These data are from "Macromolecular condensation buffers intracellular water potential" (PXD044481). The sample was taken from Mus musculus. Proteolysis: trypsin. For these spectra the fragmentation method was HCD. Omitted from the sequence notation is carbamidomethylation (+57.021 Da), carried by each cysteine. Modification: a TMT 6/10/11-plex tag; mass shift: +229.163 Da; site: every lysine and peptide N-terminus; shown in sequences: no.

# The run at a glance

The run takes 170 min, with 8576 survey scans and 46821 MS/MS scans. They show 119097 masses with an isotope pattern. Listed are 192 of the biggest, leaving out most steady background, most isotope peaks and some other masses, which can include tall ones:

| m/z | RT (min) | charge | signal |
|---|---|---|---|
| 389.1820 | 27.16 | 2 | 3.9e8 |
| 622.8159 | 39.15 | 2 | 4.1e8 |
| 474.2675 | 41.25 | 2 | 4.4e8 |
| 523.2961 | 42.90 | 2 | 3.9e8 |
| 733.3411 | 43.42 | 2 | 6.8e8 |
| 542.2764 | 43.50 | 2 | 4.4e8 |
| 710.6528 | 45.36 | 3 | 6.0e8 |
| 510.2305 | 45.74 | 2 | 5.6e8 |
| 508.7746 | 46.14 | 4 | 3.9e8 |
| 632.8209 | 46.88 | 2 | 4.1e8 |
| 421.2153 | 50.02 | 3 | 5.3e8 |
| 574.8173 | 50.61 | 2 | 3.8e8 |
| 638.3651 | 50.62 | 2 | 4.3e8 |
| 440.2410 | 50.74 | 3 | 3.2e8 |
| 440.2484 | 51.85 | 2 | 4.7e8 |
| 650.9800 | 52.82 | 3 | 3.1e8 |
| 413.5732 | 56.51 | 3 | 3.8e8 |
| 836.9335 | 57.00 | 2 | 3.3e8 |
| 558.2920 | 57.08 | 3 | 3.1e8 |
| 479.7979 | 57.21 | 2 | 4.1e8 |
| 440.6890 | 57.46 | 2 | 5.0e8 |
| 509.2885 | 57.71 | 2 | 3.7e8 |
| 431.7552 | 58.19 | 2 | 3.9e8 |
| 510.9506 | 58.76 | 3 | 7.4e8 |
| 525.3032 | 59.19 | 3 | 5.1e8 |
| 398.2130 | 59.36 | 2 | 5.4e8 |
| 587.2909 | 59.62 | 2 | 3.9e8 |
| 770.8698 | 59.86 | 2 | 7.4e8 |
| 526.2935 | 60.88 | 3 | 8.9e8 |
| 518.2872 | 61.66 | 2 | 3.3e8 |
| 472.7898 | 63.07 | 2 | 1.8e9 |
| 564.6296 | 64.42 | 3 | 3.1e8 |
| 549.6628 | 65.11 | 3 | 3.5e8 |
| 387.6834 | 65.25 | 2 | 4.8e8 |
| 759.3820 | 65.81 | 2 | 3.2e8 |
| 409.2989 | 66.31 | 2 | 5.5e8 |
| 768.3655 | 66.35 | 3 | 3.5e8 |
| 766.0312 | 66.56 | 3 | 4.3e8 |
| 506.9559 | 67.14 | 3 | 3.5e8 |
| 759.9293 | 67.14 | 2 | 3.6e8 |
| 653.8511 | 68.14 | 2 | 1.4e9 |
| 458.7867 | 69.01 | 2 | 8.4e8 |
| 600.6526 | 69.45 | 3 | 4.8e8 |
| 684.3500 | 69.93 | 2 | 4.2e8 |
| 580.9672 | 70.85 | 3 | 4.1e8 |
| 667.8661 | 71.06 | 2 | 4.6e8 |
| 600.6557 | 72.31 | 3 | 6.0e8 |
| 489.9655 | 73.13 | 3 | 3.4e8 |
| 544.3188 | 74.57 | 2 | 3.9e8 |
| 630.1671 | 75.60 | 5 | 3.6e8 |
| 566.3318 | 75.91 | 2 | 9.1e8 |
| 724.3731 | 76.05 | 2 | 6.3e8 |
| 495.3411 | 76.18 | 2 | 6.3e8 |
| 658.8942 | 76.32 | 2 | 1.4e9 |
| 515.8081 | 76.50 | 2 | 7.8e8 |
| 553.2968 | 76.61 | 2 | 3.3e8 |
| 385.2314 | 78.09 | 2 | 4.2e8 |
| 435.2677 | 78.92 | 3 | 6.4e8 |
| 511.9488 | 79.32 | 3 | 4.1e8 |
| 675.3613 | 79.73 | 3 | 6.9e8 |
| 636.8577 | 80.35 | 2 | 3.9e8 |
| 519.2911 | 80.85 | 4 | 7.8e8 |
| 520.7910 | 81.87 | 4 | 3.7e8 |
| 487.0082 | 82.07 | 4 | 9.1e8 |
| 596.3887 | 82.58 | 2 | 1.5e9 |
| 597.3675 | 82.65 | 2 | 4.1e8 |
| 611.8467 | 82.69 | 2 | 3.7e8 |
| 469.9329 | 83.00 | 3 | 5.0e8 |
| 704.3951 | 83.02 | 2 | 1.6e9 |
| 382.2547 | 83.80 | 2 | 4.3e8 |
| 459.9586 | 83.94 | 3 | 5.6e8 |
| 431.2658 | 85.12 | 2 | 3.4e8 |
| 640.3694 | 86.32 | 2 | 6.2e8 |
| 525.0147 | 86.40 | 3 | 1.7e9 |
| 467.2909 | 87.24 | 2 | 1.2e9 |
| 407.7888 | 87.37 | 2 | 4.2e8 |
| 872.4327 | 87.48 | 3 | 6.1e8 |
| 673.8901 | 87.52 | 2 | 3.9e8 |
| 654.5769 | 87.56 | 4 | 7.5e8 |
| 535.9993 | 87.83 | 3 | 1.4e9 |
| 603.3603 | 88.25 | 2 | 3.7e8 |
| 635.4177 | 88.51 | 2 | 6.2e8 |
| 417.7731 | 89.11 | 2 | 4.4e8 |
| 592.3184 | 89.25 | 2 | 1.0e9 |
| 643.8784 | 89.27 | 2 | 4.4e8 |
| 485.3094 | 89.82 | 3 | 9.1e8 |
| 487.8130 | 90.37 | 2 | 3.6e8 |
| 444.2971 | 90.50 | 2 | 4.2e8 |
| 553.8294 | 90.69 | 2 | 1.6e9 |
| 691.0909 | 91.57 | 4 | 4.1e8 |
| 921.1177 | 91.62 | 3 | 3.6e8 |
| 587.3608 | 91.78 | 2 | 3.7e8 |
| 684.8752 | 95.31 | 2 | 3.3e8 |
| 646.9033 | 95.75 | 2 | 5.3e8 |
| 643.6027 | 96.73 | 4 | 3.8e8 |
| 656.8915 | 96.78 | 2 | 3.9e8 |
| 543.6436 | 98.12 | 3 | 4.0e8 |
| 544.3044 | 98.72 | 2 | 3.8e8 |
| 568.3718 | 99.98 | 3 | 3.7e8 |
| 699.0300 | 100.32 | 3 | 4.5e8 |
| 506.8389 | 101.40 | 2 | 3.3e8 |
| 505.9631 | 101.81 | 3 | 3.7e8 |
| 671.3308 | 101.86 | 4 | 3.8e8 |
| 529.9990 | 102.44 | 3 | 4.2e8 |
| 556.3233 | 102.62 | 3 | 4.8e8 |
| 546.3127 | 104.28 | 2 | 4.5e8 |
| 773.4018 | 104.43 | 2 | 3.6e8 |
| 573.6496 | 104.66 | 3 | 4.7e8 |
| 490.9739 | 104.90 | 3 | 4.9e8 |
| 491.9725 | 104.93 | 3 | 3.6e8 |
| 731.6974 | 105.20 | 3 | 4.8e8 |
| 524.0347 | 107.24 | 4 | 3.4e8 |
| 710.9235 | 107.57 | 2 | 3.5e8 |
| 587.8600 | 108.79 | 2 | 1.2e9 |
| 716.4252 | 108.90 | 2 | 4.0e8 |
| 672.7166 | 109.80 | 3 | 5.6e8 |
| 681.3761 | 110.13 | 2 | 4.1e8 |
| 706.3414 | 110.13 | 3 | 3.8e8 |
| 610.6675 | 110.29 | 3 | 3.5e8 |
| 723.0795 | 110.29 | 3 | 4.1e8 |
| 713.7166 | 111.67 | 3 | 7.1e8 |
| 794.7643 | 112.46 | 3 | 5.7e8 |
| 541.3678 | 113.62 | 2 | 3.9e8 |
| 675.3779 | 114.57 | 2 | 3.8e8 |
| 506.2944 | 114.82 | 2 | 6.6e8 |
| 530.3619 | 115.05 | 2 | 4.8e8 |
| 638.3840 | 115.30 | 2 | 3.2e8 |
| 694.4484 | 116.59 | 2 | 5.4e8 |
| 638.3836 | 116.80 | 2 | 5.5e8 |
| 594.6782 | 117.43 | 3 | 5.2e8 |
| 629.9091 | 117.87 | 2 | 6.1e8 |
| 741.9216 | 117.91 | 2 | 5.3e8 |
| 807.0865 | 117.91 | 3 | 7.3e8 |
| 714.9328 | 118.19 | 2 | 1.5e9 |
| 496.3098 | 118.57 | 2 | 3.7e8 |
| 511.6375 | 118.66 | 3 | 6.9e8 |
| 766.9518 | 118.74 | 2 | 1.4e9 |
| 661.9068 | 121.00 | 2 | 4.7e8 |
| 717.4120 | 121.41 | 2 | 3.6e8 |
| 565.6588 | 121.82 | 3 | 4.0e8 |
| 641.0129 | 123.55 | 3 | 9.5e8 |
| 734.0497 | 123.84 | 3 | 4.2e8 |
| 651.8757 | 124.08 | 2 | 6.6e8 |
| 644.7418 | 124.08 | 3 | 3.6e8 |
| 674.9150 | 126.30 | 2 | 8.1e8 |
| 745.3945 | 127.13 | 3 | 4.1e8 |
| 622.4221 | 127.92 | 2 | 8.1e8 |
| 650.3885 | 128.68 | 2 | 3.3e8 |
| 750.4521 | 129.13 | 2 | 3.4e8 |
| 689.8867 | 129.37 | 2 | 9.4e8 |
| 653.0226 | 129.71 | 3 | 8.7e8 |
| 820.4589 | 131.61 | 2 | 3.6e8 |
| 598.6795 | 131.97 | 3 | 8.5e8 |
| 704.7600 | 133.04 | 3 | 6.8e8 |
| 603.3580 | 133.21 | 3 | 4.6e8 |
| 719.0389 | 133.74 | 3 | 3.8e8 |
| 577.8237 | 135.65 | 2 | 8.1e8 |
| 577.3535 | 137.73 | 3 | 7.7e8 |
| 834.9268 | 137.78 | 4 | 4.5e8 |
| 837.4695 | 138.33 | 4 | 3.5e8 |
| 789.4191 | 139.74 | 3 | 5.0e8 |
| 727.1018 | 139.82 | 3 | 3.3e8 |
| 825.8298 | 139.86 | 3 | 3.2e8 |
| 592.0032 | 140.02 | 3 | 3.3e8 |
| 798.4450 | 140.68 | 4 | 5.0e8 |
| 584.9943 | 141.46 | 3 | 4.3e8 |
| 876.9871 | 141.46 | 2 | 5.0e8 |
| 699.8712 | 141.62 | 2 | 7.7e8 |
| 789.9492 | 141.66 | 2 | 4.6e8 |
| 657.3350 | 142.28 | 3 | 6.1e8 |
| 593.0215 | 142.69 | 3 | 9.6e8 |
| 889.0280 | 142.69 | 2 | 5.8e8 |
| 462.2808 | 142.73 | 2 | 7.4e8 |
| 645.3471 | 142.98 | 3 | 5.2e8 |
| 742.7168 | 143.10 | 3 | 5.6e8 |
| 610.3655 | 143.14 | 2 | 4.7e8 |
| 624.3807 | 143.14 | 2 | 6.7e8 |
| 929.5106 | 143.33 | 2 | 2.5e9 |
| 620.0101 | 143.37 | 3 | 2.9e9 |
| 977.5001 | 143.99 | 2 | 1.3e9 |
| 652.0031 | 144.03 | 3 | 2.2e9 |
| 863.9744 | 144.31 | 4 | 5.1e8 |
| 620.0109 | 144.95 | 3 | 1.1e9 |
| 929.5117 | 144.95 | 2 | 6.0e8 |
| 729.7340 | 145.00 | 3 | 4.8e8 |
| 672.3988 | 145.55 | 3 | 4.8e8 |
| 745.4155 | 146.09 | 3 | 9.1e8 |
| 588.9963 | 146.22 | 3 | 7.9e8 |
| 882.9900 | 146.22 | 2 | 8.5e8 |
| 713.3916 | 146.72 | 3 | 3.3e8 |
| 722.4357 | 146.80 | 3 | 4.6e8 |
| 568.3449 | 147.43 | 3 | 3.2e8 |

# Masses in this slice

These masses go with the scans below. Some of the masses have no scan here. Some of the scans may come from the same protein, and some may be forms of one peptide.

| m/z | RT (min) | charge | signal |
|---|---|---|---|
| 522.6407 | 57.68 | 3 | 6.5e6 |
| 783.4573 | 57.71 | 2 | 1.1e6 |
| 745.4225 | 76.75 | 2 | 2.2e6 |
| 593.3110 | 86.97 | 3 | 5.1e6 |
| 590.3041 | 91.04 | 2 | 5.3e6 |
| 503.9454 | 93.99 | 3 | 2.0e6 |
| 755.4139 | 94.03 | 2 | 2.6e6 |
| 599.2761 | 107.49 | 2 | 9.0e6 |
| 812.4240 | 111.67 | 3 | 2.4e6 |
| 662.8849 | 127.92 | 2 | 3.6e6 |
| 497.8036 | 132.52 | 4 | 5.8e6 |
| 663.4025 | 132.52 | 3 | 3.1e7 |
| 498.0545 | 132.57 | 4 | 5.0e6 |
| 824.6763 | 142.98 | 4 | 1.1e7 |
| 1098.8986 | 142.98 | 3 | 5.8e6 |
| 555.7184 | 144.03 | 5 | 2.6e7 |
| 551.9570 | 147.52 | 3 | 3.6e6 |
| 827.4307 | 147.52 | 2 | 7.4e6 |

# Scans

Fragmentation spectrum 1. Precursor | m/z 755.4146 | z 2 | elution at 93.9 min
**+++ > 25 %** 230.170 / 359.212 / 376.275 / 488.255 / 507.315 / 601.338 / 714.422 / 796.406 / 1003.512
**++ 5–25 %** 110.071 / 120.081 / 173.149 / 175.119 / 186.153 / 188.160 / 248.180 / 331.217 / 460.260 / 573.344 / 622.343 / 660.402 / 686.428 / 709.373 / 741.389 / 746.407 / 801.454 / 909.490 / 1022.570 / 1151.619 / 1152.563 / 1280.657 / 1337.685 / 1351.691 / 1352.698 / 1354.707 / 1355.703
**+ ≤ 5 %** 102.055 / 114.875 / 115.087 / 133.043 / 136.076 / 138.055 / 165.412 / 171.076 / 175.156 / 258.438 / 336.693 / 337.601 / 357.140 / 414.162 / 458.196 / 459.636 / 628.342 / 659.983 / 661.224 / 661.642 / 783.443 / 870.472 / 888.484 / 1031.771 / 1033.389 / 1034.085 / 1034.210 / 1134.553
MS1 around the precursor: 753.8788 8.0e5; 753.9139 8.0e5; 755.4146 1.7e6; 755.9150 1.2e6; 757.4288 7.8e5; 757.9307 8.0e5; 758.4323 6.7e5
Fragment matches:
- y1 +K, 376.275
- y2 +M, 507.315
- y3 +D, 622.343
- y4 +S, 709.373
- y5 +S, 796.406
- y6 +L, 909.490
- y7 +L, 1022.570
- y8 +E, 1151.619
- b1 +E, 359.212
- b2 +E, 488.255
- b3 +L, 601.338
- b4 +L, 714.422
- b5 +S, 801.454
- b6 +S, 888.484
- b7 +D, 1003.512
- b8 +M, 1134.553
- b5-18, 783.443
- b6-18, 870.472
- a1, 331.217
- a2, 460.260
- a3, 573.344
- a4, 686.428
- parent-18(2+), 746.407
- Imm-E, 102.055
- intact tag, 230.170
Candidate: EELLSSDMK (prob. 0.99)
From: Ribosomal oxygenase 2 (Riox2, Q8CD15)

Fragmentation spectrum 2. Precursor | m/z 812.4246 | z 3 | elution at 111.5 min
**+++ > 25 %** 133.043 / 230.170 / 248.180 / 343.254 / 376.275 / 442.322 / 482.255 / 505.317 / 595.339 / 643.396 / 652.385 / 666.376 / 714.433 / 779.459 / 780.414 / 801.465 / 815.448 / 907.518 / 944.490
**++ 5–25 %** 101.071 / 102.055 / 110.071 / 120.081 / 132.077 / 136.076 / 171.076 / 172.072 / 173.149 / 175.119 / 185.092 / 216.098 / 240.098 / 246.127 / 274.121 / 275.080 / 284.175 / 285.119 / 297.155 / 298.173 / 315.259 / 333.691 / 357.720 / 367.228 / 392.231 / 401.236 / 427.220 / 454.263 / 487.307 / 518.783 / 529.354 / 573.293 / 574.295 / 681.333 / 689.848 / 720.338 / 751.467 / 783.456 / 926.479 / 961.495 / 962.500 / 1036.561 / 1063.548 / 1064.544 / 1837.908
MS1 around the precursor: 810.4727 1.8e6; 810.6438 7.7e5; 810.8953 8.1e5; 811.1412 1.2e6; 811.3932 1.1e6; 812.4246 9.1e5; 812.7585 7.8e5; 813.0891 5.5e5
Fragment matches:
- y1 +K, 376.275
- y2 +E, 505.317
- y3 +F, 652.385
- y4 +Y, 815.448
- y5 +E, 944.490
- b1 +H, 367.228
- b2 +D, 482.255
- b3 +I, 595.339
- b3(2+), 298.173
- b4 +A, 666.376
- b4(2+), 333.691
- b5 +I, 779.459
- b6 +Q, 907.518
- b6(2+), 454.263
- b7 +E, 1036.561
- b7(2+), 518.783
- b11(2+), 689.848
- y2-18, 487.307
- y5-18, 926.479
- b11-17(2+), 681.333
- a5, 751.467
- NG internal, 172.072
- Imm-Q, 101.071
- Imm-E, 102.055
- Imm-H, 110.071
- Imm-F, 120.081
- Imm-Y, 136.076
- intact tag, 230.170
Candidate: HDIAIQENGNGLEYFEK (prob. 0.99)
From: Amidophosphoribosyltransferase (Ppat, Q8CIH9)

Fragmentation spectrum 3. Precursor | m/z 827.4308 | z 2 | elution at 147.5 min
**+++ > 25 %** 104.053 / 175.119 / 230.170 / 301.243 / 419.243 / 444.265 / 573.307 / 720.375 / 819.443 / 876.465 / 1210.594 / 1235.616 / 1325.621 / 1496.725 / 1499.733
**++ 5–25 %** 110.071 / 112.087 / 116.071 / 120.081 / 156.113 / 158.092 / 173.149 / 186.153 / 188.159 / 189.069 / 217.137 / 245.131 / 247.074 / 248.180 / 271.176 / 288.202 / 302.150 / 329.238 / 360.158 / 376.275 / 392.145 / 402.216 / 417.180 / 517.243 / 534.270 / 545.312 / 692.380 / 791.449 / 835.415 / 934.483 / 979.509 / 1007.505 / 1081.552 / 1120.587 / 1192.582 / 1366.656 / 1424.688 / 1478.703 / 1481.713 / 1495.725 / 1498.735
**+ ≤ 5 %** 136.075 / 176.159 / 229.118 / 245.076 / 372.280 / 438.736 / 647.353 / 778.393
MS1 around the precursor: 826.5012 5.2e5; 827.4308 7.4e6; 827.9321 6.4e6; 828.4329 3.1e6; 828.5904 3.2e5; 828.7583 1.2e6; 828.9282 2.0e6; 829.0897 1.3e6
Fragment matches:
- y1 +R, 175.119
- y2 +I, 288.202
- y3 +M, 419.243
- y4 +D, 534.270
- y5 +L, 647.353
- y6 +M, 778.393
- y7 +G, 835.415
- y8 +V, 934.483
- y9 +F, 1081.552
- y10 +E, 1210.594
- y11 +D, 1325.621
- b1 +V, 329.238
- b2 +D, 444.265
- b3 +E, 573.307
- b4 +F, 720.375
- b5 +V, 819.443
- b6 +G, 876.465
- b7 +M, 1007.505
- b8 +L, 1120.587
- b9 +D, 1235.616
- b10 +M, 1366.656
- y1-17, 158.092
- y2-17, 271.176
- y3-17, 402.216
- y4-17, 517.243
- y10-18, 1192.582
- a1, 301.243
- a3, 545.312
- a4, 692.380
- a5, 791.449
- a7, 979.509
- GM internal, 189.069
- ML-28 internal, 217.137
- LD internal, 229.118
- DE internal, 245.076
- ML internal, 245.131
- DM internal, 247.074
- GML internal, 302.150
- MLD internal, 360.158
- DEF internal, 392.145
- GMLD internal, 417.180
- Imm-M, 104.053
- Imm-R-17, 112.087
- Imm-F, 120.081
- intact tag, 230.170
Candidate: VDEFVGMLDMIR (prob. 0.99)
From: Biogenesis of lysosome-related organelles complex 1 subunit 4 (Bloc1s4, Q8VED2)

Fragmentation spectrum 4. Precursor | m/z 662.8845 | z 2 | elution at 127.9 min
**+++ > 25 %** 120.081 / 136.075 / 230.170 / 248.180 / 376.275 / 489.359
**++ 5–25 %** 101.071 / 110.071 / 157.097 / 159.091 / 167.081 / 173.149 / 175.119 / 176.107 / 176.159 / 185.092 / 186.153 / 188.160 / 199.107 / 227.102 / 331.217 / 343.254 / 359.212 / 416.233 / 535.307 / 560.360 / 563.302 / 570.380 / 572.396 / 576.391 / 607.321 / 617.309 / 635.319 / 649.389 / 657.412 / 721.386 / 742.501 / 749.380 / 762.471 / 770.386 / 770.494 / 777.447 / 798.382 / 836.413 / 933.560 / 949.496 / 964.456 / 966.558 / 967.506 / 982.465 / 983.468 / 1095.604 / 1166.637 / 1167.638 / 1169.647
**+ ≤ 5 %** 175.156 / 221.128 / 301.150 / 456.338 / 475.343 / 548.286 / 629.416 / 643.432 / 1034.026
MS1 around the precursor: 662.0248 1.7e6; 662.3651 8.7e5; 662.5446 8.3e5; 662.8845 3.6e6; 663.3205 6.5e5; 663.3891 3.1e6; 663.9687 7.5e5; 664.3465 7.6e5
Fragment matches:
- y1 +K, 376.275
- y2 +L, 489.359
- y3 +S, 576.391
- y4 +W, 762.471
- y6 +GF, 966.558
- b1 +E, 359.212
- b2 +G, 416.233
- b3 +F, 563.302
- b4 +W, 749.380
- b5 +S, 836.413
- b6 +L, 949.496
- a1, 331.217
- a3, 535.307
- a4, 721.386
- Imm-F, 120.081
- Imm-W, 159.091
- intact tag, 230.170
Candidate: EGFWSLK (prob. 0.99)
From: Snf2-related CREBBP activator protein (Srcap, A0A087WQ44)
Another precursor seems to contribute: SSGSSYPSLLQCLK, charge 3, m/z 662.37; its peaks: b4 548.286, b5 635.319, y3 649.389, y4 777.447, b6 798.382, b8 982.465

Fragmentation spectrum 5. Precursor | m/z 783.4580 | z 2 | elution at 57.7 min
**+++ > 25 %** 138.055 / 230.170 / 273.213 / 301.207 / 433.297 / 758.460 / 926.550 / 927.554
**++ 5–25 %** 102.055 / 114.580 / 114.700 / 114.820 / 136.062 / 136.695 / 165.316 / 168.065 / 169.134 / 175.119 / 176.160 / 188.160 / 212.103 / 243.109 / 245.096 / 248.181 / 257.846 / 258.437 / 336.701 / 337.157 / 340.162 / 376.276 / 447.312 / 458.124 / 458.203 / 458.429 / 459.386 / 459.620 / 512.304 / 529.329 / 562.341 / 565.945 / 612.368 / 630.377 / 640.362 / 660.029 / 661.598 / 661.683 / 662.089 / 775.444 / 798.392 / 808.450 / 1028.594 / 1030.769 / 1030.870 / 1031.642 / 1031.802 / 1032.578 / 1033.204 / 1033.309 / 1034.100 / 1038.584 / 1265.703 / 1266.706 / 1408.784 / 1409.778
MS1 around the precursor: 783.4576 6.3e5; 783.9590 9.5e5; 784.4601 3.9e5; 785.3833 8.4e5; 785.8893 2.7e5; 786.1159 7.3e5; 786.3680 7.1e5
Fragment matches:
- y1 +K, 376.276
- y2 +G, 433.297
- y3 +E, 562.341
- y5 +PV, 758.460
- y7 +PA, 926.550
- y10 +PNQ, 1265.703
- b1 +A, 301.207
- b3 +PN, 512.304
- b4 +Q, 640.362
- b6 +PA, 808.450
- a1, 273.213
- a4, 612.368
- PNQ internal, 340.162
- Imm-E, 102.055
- intact tag, 230.170
Candidate: APNQPAPVEGK (prob. 0.99)
From: Reticulon-1 (Rtn1, Q8K0T0)

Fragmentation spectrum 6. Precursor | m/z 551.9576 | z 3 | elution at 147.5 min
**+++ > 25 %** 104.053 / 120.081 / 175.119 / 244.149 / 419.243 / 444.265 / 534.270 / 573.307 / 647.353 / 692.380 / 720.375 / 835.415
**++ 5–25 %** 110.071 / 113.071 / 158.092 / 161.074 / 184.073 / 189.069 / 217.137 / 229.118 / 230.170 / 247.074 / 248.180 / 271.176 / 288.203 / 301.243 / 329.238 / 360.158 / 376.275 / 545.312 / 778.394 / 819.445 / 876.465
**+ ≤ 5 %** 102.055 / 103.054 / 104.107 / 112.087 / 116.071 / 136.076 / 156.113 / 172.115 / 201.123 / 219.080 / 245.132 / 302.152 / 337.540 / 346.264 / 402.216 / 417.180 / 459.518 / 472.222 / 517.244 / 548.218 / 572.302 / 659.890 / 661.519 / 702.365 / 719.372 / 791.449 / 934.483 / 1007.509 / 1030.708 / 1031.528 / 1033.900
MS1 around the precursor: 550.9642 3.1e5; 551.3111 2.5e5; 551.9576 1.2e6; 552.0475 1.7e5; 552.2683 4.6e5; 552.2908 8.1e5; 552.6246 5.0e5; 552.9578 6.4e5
The same neutral mass as scan 3, in a different charge state and at about the same time. The peaks in common include scan 3's y1, y2, y3, y4, y5, y6, y7 and y8.
Fragment matches:
- y1 +R, 175.119
- y2 +I, 288.203
- y3 +M, 419.243
- y4 +D, 534.270
- y5 +L, 647.353
- y6 +M, 778.394
- y7 +G, 835.415
- y8 +V, 934.483
- b1 +V, 329.238
- b2 +D, 444.265
- b3 +E, 573.307
- b4 +F, 720.375
- b5 +V, 819.445
- b6 +G, 876.465
- b7 +M, 1007.509
- y1-17, 158.092
- y2-17, 271.176
- y3-17, 402.216
- y4-17, 517.244
- b4-18, 702.365
- a1, 301.243
- a3, 545.312
- a4, 692.380
- a5, 791.449
- GM-28 internal, 161.074
- GM internal, 189.069
- LD-28 internal, 201.123
- ML-28 internal, 217.137
- DM-28 internal, 219.080
- LD internal, 229.118
- ML internal, 245.132
- DM internal, 247.074
- GML internal, 302.152
- MLD internal, 360.158
- GMLD internal, 417.180
- Imm-E, 102.055
- Imm-M, 104.053
- Imm-R-17, 112.087
- Imm-F, 120.081
- intact tag, 230.170
Candidate: VDEFVGMLDMIR (prob. 0.99)
From: Biogenesis of lysosome-related organelles complex 1 subunit 4 (Bloc1s4, Q8VED2)

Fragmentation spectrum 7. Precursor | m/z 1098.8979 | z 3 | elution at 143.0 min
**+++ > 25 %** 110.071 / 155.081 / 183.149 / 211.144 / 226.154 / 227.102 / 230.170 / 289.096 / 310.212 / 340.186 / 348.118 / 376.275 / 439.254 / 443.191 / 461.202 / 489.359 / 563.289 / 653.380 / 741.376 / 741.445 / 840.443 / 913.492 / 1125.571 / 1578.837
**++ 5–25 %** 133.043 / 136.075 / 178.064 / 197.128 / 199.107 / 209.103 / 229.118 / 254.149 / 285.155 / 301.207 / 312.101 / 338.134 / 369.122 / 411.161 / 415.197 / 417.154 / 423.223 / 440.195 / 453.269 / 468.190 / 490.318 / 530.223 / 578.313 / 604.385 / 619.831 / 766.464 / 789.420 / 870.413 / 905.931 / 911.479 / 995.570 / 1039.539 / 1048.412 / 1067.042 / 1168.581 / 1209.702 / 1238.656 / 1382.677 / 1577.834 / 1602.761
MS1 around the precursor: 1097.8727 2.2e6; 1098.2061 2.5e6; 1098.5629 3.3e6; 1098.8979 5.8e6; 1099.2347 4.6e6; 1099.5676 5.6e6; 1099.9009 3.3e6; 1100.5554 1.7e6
Fragment matches:
- y1 +K, 376.275
- y2 +N, 490.318
- y3 +Y, 653.380
- y4 +I, 766.464
- y6 +TQ, 995.570
- y8 +TL, 1209.702
- b1 +A, 301.207
- b3 +YN, 578.313
- b4 +Y, 741.376
- b5 +V, 840.443
- b6 +A, 911.479
- b7 +Q, 1039.539
- b8 +E, 1168.581
- b10 +VD, 1382.677
- b12 +GY, 1602.761
- b13(2+) +H, 870.413
- b14(2+) +A, 905.931
- y5-17(2+), 439.254
- Imm-H, 110.071
- Imm-Y, 136.075
- intact tag, 230.170
Candidate: AYNYVAQEVDGYHAFQTLTQIYNK (prob. 0.99)
From: UDP-glucose:glycoprotein glucosyltransferase 1 (Uggt1, Q6P5E4)

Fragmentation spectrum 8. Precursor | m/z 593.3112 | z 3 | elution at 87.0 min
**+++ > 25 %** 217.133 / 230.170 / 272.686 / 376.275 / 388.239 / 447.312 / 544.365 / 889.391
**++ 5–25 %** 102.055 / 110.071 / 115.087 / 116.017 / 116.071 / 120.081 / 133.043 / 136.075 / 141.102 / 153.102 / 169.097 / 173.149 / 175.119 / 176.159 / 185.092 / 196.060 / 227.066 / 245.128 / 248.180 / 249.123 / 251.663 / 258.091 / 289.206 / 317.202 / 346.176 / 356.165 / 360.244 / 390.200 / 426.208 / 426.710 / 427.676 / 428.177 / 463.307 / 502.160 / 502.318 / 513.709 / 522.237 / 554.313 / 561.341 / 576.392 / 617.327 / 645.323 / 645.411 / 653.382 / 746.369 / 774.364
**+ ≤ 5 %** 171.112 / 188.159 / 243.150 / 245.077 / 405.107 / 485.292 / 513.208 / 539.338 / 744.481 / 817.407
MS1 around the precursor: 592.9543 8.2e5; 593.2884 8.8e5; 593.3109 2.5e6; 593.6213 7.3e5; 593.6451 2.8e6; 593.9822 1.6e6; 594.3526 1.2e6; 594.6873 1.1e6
Fragment matches:
- y1 +K, 376.275
- y2 +A, 447.312
- y3 +P, 544.365
- y3(2+), 272.686
- y4 +T, 645.411
- b1 +S, 317.202
- b2 +A, 388.239
- b3 +P, 485.292
- b4 +C, 645.323
- b5 +E, 774.364
- b6 +D, 889.391
- a1, 289.206
- a2, 360.244
- a4, 617.327
- a5, 746.369
- AP-28 internal, 141.102
- AP internal, 169.097
- PF-28 internal, 217.133
- ED-18 internal, 227.066
- ED internal, 245.077
- PF internal, 245.128
- FT internal, 249.123
- PC internal, 258.091
- PFT internal, 346.176
- CED internal, 405.107
- PCED internal, 502.160
- Imm-E, 102.055
- Imm-F, 120.081
- Imm-C(cam), 133.043
- intact tag, 230.170
Candidate: SAPCEDPFTPAK (prob. 0.99)
From: Nuclear pore complex protein Nup153 (Nup153, E9Q3G8)

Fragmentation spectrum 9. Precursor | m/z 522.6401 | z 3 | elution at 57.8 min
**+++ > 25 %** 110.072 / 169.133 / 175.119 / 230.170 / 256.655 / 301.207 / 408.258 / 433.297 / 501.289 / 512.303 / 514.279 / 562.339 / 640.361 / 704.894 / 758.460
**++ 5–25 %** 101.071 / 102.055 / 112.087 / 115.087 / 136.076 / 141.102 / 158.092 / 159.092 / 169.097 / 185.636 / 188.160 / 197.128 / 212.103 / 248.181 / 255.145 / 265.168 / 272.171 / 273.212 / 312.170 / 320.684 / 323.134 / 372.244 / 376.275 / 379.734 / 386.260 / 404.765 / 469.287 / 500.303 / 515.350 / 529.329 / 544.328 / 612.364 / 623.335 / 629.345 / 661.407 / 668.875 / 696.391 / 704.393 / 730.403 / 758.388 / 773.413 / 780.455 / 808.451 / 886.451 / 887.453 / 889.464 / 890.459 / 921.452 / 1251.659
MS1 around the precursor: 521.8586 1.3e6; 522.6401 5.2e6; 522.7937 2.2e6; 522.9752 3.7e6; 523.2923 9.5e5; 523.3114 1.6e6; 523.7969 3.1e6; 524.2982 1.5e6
The same neutral mass as scan 5, in a different charge state and at about the same time. Recurring here: scan 5's b1, b3, b4, b6, y1, y2, y3 and y5.
Fragment matches:
- y1 +K, 376.275
- y2 +G, 433.297
- y3 +E, 562.339
- y4 +V, 661.407
- y5 +P, 758.460
- y5(2+), 379.734
- b1 +A, 301.207
- b3 +PN, 512.303
- b4 +Q, 640.361
- b6 +PA, 808.451
- y3-18, 544.328
- b4-17, 623.335
- a1, 273.212
- a4, 612.364
- a6, 780.455
- Imm-Q, 101.071
- Imm-E, 102.055
- intact tag, 230.170
Candidate: APNQPAPVEGK (prob. 0.99)
From: Reticulon-1 (Rtn1, Q8K0T0)

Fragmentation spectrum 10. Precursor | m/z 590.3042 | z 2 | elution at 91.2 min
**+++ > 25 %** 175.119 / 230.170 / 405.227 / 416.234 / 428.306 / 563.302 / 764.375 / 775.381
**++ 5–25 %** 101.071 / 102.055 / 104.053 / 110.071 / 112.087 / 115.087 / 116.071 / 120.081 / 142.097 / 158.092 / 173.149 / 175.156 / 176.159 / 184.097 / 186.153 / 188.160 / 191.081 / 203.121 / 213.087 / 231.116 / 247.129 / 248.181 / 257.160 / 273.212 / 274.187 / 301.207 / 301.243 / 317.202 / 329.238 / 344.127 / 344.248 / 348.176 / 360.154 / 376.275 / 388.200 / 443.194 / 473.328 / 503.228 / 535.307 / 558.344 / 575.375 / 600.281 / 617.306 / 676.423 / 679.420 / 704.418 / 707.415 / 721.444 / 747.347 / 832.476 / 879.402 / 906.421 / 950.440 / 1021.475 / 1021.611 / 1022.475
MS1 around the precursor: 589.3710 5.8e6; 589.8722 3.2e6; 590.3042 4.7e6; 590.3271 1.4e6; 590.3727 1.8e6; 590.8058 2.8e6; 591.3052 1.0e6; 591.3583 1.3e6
Fragment matches:
- y1 +R, 175.119
- y2 +V, 274.187
- y3 +M, 405.227
- y5 +PD, 617.306
- y6 +F, 764.375
- y7 +D, 879.402
- b1 +A, 301.207
- b2 +D, 416.234
- b3 +F, 563.302
- b5 +PD, 775.381
- b6 +M, 906.421
- y1-17, 158.092
- y2-17, 257.160
- y3-17, 388.200
- y4-17, 503.228
- y5-17, 600.281
- y6-17, 747.347
- a1, 273.212
- a3, 535.307
- MV-28 internal, 203.121
- PD internal, 213.087
- MV internal, 231.116
- PDM internal, 344.127
- DFP internal, 360.154
- PDMV internal, 443.194
- Imm-M, 104.053
- Imm-R-17, 112.087
- Imm-F, 120.081
- intact tag, 230.170
Candidate: ADFPDMVR (prob. 0.99)
From: Lysosomal alpha-glucosidase (Gaa, P70699)

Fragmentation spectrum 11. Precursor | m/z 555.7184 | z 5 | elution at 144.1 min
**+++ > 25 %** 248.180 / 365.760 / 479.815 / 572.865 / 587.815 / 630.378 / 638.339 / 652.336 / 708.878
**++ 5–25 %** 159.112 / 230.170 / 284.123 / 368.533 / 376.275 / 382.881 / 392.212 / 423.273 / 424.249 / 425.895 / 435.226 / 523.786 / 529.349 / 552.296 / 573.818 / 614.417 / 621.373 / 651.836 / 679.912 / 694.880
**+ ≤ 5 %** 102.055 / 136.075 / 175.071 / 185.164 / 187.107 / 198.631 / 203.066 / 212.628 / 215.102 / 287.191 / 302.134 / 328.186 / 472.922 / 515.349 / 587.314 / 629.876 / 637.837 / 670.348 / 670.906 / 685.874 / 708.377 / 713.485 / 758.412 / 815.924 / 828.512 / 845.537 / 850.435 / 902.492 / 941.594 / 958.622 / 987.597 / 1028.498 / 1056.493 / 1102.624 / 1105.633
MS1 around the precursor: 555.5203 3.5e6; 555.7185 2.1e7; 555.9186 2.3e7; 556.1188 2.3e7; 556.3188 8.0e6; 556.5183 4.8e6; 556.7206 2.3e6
Fragment matches:
- y1 +K, 376.275
- b5, 713.485
- b6 +D, 828.512
- b7 +I, 941.594
- Imm-Y, 136.075
- intact tag, 230.170
Candidate: LLGSLDIDHNQYKFGHTK picked at isotope +1 (prob. 0.30); alternatively none of these (prob. 0.70)
From: Myosin-7 (Myh7, Q91Z83) (or a close relative), if the peptide is right

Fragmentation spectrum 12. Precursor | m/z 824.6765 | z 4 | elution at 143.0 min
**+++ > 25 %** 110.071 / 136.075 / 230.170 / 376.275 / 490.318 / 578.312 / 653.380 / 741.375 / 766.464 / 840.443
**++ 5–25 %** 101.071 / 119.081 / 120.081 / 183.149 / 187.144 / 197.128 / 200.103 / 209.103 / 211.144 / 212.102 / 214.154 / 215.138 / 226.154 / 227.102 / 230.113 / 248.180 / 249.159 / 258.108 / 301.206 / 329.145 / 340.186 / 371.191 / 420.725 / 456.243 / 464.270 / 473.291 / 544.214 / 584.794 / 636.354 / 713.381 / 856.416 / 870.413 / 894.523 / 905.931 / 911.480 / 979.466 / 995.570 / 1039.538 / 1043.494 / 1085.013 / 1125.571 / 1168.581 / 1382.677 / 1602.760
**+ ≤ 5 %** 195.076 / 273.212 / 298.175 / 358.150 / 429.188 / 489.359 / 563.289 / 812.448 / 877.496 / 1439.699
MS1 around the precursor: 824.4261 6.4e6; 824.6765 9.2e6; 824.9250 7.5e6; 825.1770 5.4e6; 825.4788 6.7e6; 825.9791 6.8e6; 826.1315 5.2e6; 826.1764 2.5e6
Fragment matches:
- y1 +K, 376.275
- y2 +N, 490.318
- y3 +Y, 653.380
- y4 +I, 766.464
- y5 +Q, 894.523
- y6 +T, 995.570
- b1 +A, 301.206
- b2 +Y, 464.270
- b3 +N, 578.312
- b4 +Y, 741.375
- b5 +V, 840.443
- b6 +A, 911.480
- b7 +Q, 1039.538
- b8 +E, 1168.581
- b10 +VD, 1382.677
- b11 +G, 1439.699
- b12 +Y, 1602.760
- b13(2+) +H, 870.413
- b14(2+) +A, 905.931
- b15(2+) +F, 979.466
- b16(2+) +Q, 1043.494
- y2-17, 473.291
- y3-17, 636.354
- y5-17, 877.496
- b17-18(2+), 1085.013
- a1, 273.212
- a4, 713.381
- a5, 812.448
- TL-28 internal, 187.144
- TL-18 internal, 197.128
- AQ internal, 200.103
- HA internal, 209.103
- QT-18 internal, 212.102
- TL internal, 215.138
- QT internal, 230.113
- QE internal, 258.108
- AQE internal, 329.145
- GYH internal, 358.150
- GYHA internal, 429.188
- Imm-Q, 101.071
- Imm-H, 110.071
- Imm-F, 120.081
- Imm-Y, 136.075
- intact tag, 230.170
Candidate: AYNYVAQEVDGYHAFQTLTQIYNK picked at isotope +1 (prob. 0.99)
From: UDP-glucose:glycoprotein glucosyltransferase 1 (Uggt1, Q6P5E4)

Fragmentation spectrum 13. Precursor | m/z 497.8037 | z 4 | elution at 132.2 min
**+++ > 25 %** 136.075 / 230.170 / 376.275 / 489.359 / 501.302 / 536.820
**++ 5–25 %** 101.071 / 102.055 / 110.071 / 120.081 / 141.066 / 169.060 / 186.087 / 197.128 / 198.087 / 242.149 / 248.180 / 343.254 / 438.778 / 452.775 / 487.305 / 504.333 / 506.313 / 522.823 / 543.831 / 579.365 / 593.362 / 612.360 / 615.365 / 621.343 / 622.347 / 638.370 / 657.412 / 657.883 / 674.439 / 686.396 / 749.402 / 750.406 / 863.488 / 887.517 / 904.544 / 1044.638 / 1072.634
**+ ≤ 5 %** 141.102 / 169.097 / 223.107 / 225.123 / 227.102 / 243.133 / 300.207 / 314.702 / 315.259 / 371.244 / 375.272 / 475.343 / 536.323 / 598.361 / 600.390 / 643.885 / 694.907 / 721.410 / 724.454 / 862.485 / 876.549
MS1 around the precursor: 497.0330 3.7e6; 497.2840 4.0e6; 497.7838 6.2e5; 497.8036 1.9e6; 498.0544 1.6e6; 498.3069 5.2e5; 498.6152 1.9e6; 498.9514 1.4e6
Fragment matches:
- y1 +K, 376.275
- y2 +L, 489.359
- y4 +GQ, 674.439
- b1 +L, 343.254
- b3(2+) +RE, 314.702
- b4(2+) +L, 371.244
- b5 +Y, 904.544
- b5(2+), 452.775
- b6(2+) +P, 501.302
- b7 +A, 1072.634
- b7(2+), 536.820
- b8(2+) +L, 593.362
- b9(2+) +E, 657.883
- b10(2+) +G, 686.396
- y3-17, 600.390
- y4-17, 657.412
- b4-17, 724.454
- b5-17, 887.517
- a1, 315.259
- a5, 876.549
- a7, 1044.638
- PA-28 internal, 141.102
- PA internal, 169.097
- GQ internal, 186.087
- EL-18 internal, 225.123
- QL internal, 242.149
- EL internal, 243.133
- Imm-Q, 101.071
- Imm-E, 102.055
- Imm-Y, 136.075
- intact tag, 230.170
Candidate: LRELYPALEGQLK (prob. 0.99)
From: UDP-glucose:glycoprotein glucosyltransferase 1 (Uggt1, Q6P5E4)

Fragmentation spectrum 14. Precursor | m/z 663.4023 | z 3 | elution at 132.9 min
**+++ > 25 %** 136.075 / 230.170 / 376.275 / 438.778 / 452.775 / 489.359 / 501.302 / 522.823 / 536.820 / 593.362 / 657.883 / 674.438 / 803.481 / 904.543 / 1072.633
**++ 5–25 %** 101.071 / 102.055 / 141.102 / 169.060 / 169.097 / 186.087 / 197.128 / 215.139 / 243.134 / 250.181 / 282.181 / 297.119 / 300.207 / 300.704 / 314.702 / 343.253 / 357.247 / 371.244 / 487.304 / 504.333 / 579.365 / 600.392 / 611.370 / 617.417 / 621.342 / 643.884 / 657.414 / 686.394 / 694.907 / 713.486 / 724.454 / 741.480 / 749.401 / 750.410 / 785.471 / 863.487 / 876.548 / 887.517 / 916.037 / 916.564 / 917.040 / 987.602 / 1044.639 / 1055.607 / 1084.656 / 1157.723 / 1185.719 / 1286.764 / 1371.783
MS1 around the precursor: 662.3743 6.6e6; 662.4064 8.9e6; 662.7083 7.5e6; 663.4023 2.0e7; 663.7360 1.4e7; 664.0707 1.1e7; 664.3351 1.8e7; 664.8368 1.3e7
The same neutral mass as scan 13, at another charge. Shared peaks include that scan's b7, b7(2+), b8(2+), b9(2+), b10(2+), y1, y2 and y4.
Fragment matches:
- y1 +K, 376.275
- y2 +L, 489.359
- y3 +Q, 617.417
- y4 +G, 674.438
- y5 +E, 803.481
- y6 +L, 916.564
- y7 +A, 987.602
- y8 +P, 1084.656
- b1 +L, 343.253
- b2(2+) +R, 250.181
- b3(2+) +E, 314.702
- b4 +L, 741.480
- b4(2+), 371.244
- b5 +Y, 904.543
- b5(2+), 452.775
- b6(2+) +P, 501.302
- b7 +A, 1072.633
- b7(2+), 536.820
- b8 +L, 1185.719
- b8(2+), 593.362
- b9(2+) +E, 657.883
- b10 +G, 1371.783
- b10(2+), 686.394
- y4-17, 657.414
- y5-18, 785.471
- b3-17, 611.370
- b4-17, 724.454
- b5-17, 887.517
- b7-17, 1055.607
- a4, 713.486
- a5, 876.548
- a7, 1044.639
- a8, 1157.723
- PA-28 internal, 141.102
- PA internal, 169.097
- GQ internal, 186.087
- EL-28 internal, 215.139
- EL internal, 243.134
- PAL internal, 282.181
- Imm-Q, 101.071
- Imm-E, 102.055
- Imm-Y, 136.075
- intact tag, 230.170
Candidate: LRELYPALEGQLK (prob. 0.99)
From: UDP-glucose:glycoprotein glucosyltransferase 1 (Uggt1, Q6P5E4)

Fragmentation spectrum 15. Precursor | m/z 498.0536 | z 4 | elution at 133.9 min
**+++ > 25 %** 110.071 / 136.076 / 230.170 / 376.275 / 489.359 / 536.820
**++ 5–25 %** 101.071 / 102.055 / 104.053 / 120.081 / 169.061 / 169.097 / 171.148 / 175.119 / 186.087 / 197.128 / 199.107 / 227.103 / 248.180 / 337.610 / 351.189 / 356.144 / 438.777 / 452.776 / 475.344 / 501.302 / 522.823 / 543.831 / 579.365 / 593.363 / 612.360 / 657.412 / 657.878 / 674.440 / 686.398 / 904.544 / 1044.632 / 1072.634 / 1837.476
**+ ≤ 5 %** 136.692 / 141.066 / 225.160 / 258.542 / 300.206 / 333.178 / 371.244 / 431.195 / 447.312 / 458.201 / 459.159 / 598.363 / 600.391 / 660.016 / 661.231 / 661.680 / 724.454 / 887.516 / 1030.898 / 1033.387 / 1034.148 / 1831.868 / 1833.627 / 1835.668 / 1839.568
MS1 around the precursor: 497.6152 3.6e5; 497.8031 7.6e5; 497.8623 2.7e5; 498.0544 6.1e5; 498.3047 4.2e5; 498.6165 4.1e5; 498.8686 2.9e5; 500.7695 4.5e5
Fragment matches:
- y1 +K, 376.275
- y2 +L, 489.359
- y4 +GQ, 674.440
- b4(2+), 371.244
- b5 +Y, 904.544
- b5(2+), 452.776
- b6(2+) +P, 501.302
- b7 +A, 1072.634
- b7(2+), 536.820
- b8(2+) +L, 593.363
- b9(2+) +E, 657.878
- b10(2+) +G, 686.398
- y4-17, 657.412
- b4-17, 724.454
- b5-17, 887.516
- a7, 1044.632
- PA internal, 169.097
- GQ internal, 186.087
- Imm-Q, 101.071
- Imm-E, 102.055
- Imm-Y, 136.076
- intact tag, 230.170
Candidate: LRELYPALEGQLK picked at isotope +1 (prob. 0.99)
From: UDP-glucose:glycoprotein glucosyltransferase 1 (Uggt1, Q6P5E4)

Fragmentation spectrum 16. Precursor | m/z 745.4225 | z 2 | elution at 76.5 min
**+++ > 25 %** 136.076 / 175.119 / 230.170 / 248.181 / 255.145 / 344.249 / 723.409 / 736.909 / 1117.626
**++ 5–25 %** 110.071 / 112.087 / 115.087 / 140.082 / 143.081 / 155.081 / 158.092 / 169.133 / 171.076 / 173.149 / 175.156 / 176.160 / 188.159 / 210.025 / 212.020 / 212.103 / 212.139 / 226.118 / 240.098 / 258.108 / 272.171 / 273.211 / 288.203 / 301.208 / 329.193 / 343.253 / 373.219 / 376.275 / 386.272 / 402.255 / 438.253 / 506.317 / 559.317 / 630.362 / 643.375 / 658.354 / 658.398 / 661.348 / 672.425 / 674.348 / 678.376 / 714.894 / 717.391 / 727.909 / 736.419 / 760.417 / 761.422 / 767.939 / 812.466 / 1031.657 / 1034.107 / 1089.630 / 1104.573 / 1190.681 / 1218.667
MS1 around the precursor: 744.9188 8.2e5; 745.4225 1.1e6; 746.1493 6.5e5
Fragment matches:
- y1 +R, 175.119
- y2 +P, 272.171
- y3 +T, 373.219
- b1 +R, 386.272
- b3 +YE, 678.376
- y1-17, 158.092
- y2-17, 255.145
- b3-17, 661.348
- b4-17, 760.417
- Imm-R-17, 112.087
- Imm-Y, 136.076
- intact tag, 230.170
- b4-17 M+1, 761.422
Candidate: RYEVPLETPR picked at isotope +1 (prob. 0.99)
From: Lysosomal alpha-glucosidase (Gaa, P70699)

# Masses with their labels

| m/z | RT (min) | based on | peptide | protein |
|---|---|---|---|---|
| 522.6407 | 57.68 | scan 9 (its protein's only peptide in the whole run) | APNQPAPVEGK | Rtn1 (rests on one peptide) |
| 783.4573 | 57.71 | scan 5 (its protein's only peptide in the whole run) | APNQPAPVEGK | Rtn1 (rests on one peptide) |
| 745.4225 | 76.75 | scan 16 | RYEVPLETPR picked at isotope +1 | Gaa |
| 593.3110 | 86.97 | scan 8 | SAPCEDPFTPAK | Nup153 |
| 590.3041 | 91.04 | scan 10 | ADFPDMVR | Gaa |
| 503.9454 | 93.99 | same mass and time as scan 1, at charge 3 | EELLSSDMK | Riox2 |
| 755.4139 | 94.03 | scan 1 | EELLSSDMK | Riox2 |
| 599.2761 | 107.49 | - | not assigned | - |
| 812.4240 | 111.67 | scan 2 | HDIAIQENGNGLEYFEK | Ppat |
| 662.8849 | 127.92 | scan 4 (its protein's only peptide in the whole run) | EGFWSLK | Srcap (rests on one peptide) |
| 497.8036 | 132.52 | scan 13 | LRELYPALEGQLK | Uggt1 |
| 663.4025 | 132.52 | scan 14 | LRELYPALEGQLK | Uggt1 |
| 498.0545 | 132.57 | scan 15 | LRELYPALEGQLK picked at isotope +1 | Uggt1 |
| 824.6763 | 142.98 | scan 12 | AYNYVAQEVDGYHAFQTLTQIYNK picked at isotope +1 | Uggt1 |
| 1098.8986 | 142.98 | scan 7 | AYNYVAQEVDGYHAFQTLTQIYNK | Uggt1 |
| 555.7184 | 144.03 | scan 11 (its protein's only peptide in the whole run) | LLGSLDIDHNQYKFGHTK picked at isotope +1 (only a guess) | Myh7 (or a close relative), if the peptide is right (rests on one peptide) |
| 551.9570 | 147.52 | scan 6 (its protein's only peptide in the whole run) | VDEFVGMLDMIR | Bloc1s4 (rests on one peptide) |
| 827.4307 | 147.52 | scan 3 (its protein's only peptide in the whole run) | VDEFVGMLDMIR | Bloc1s4 (rests on one peptide) |

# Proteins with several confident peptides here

- Scans 7, 12, 13, 14 and 15: 2 peptides of UDP-glucose:glycoprotein glucosyltransferase 1 (Uggt1, Q6P5E4). These scans cover residues 290-302 and 554-577 of its 1551 residues.
- Scans 10 and 16: 2 peptides of Lysosomal alpha-glucosidase (Gaa, P70699). These scans cover residues 190-199 and 422-429 of its 953 residues.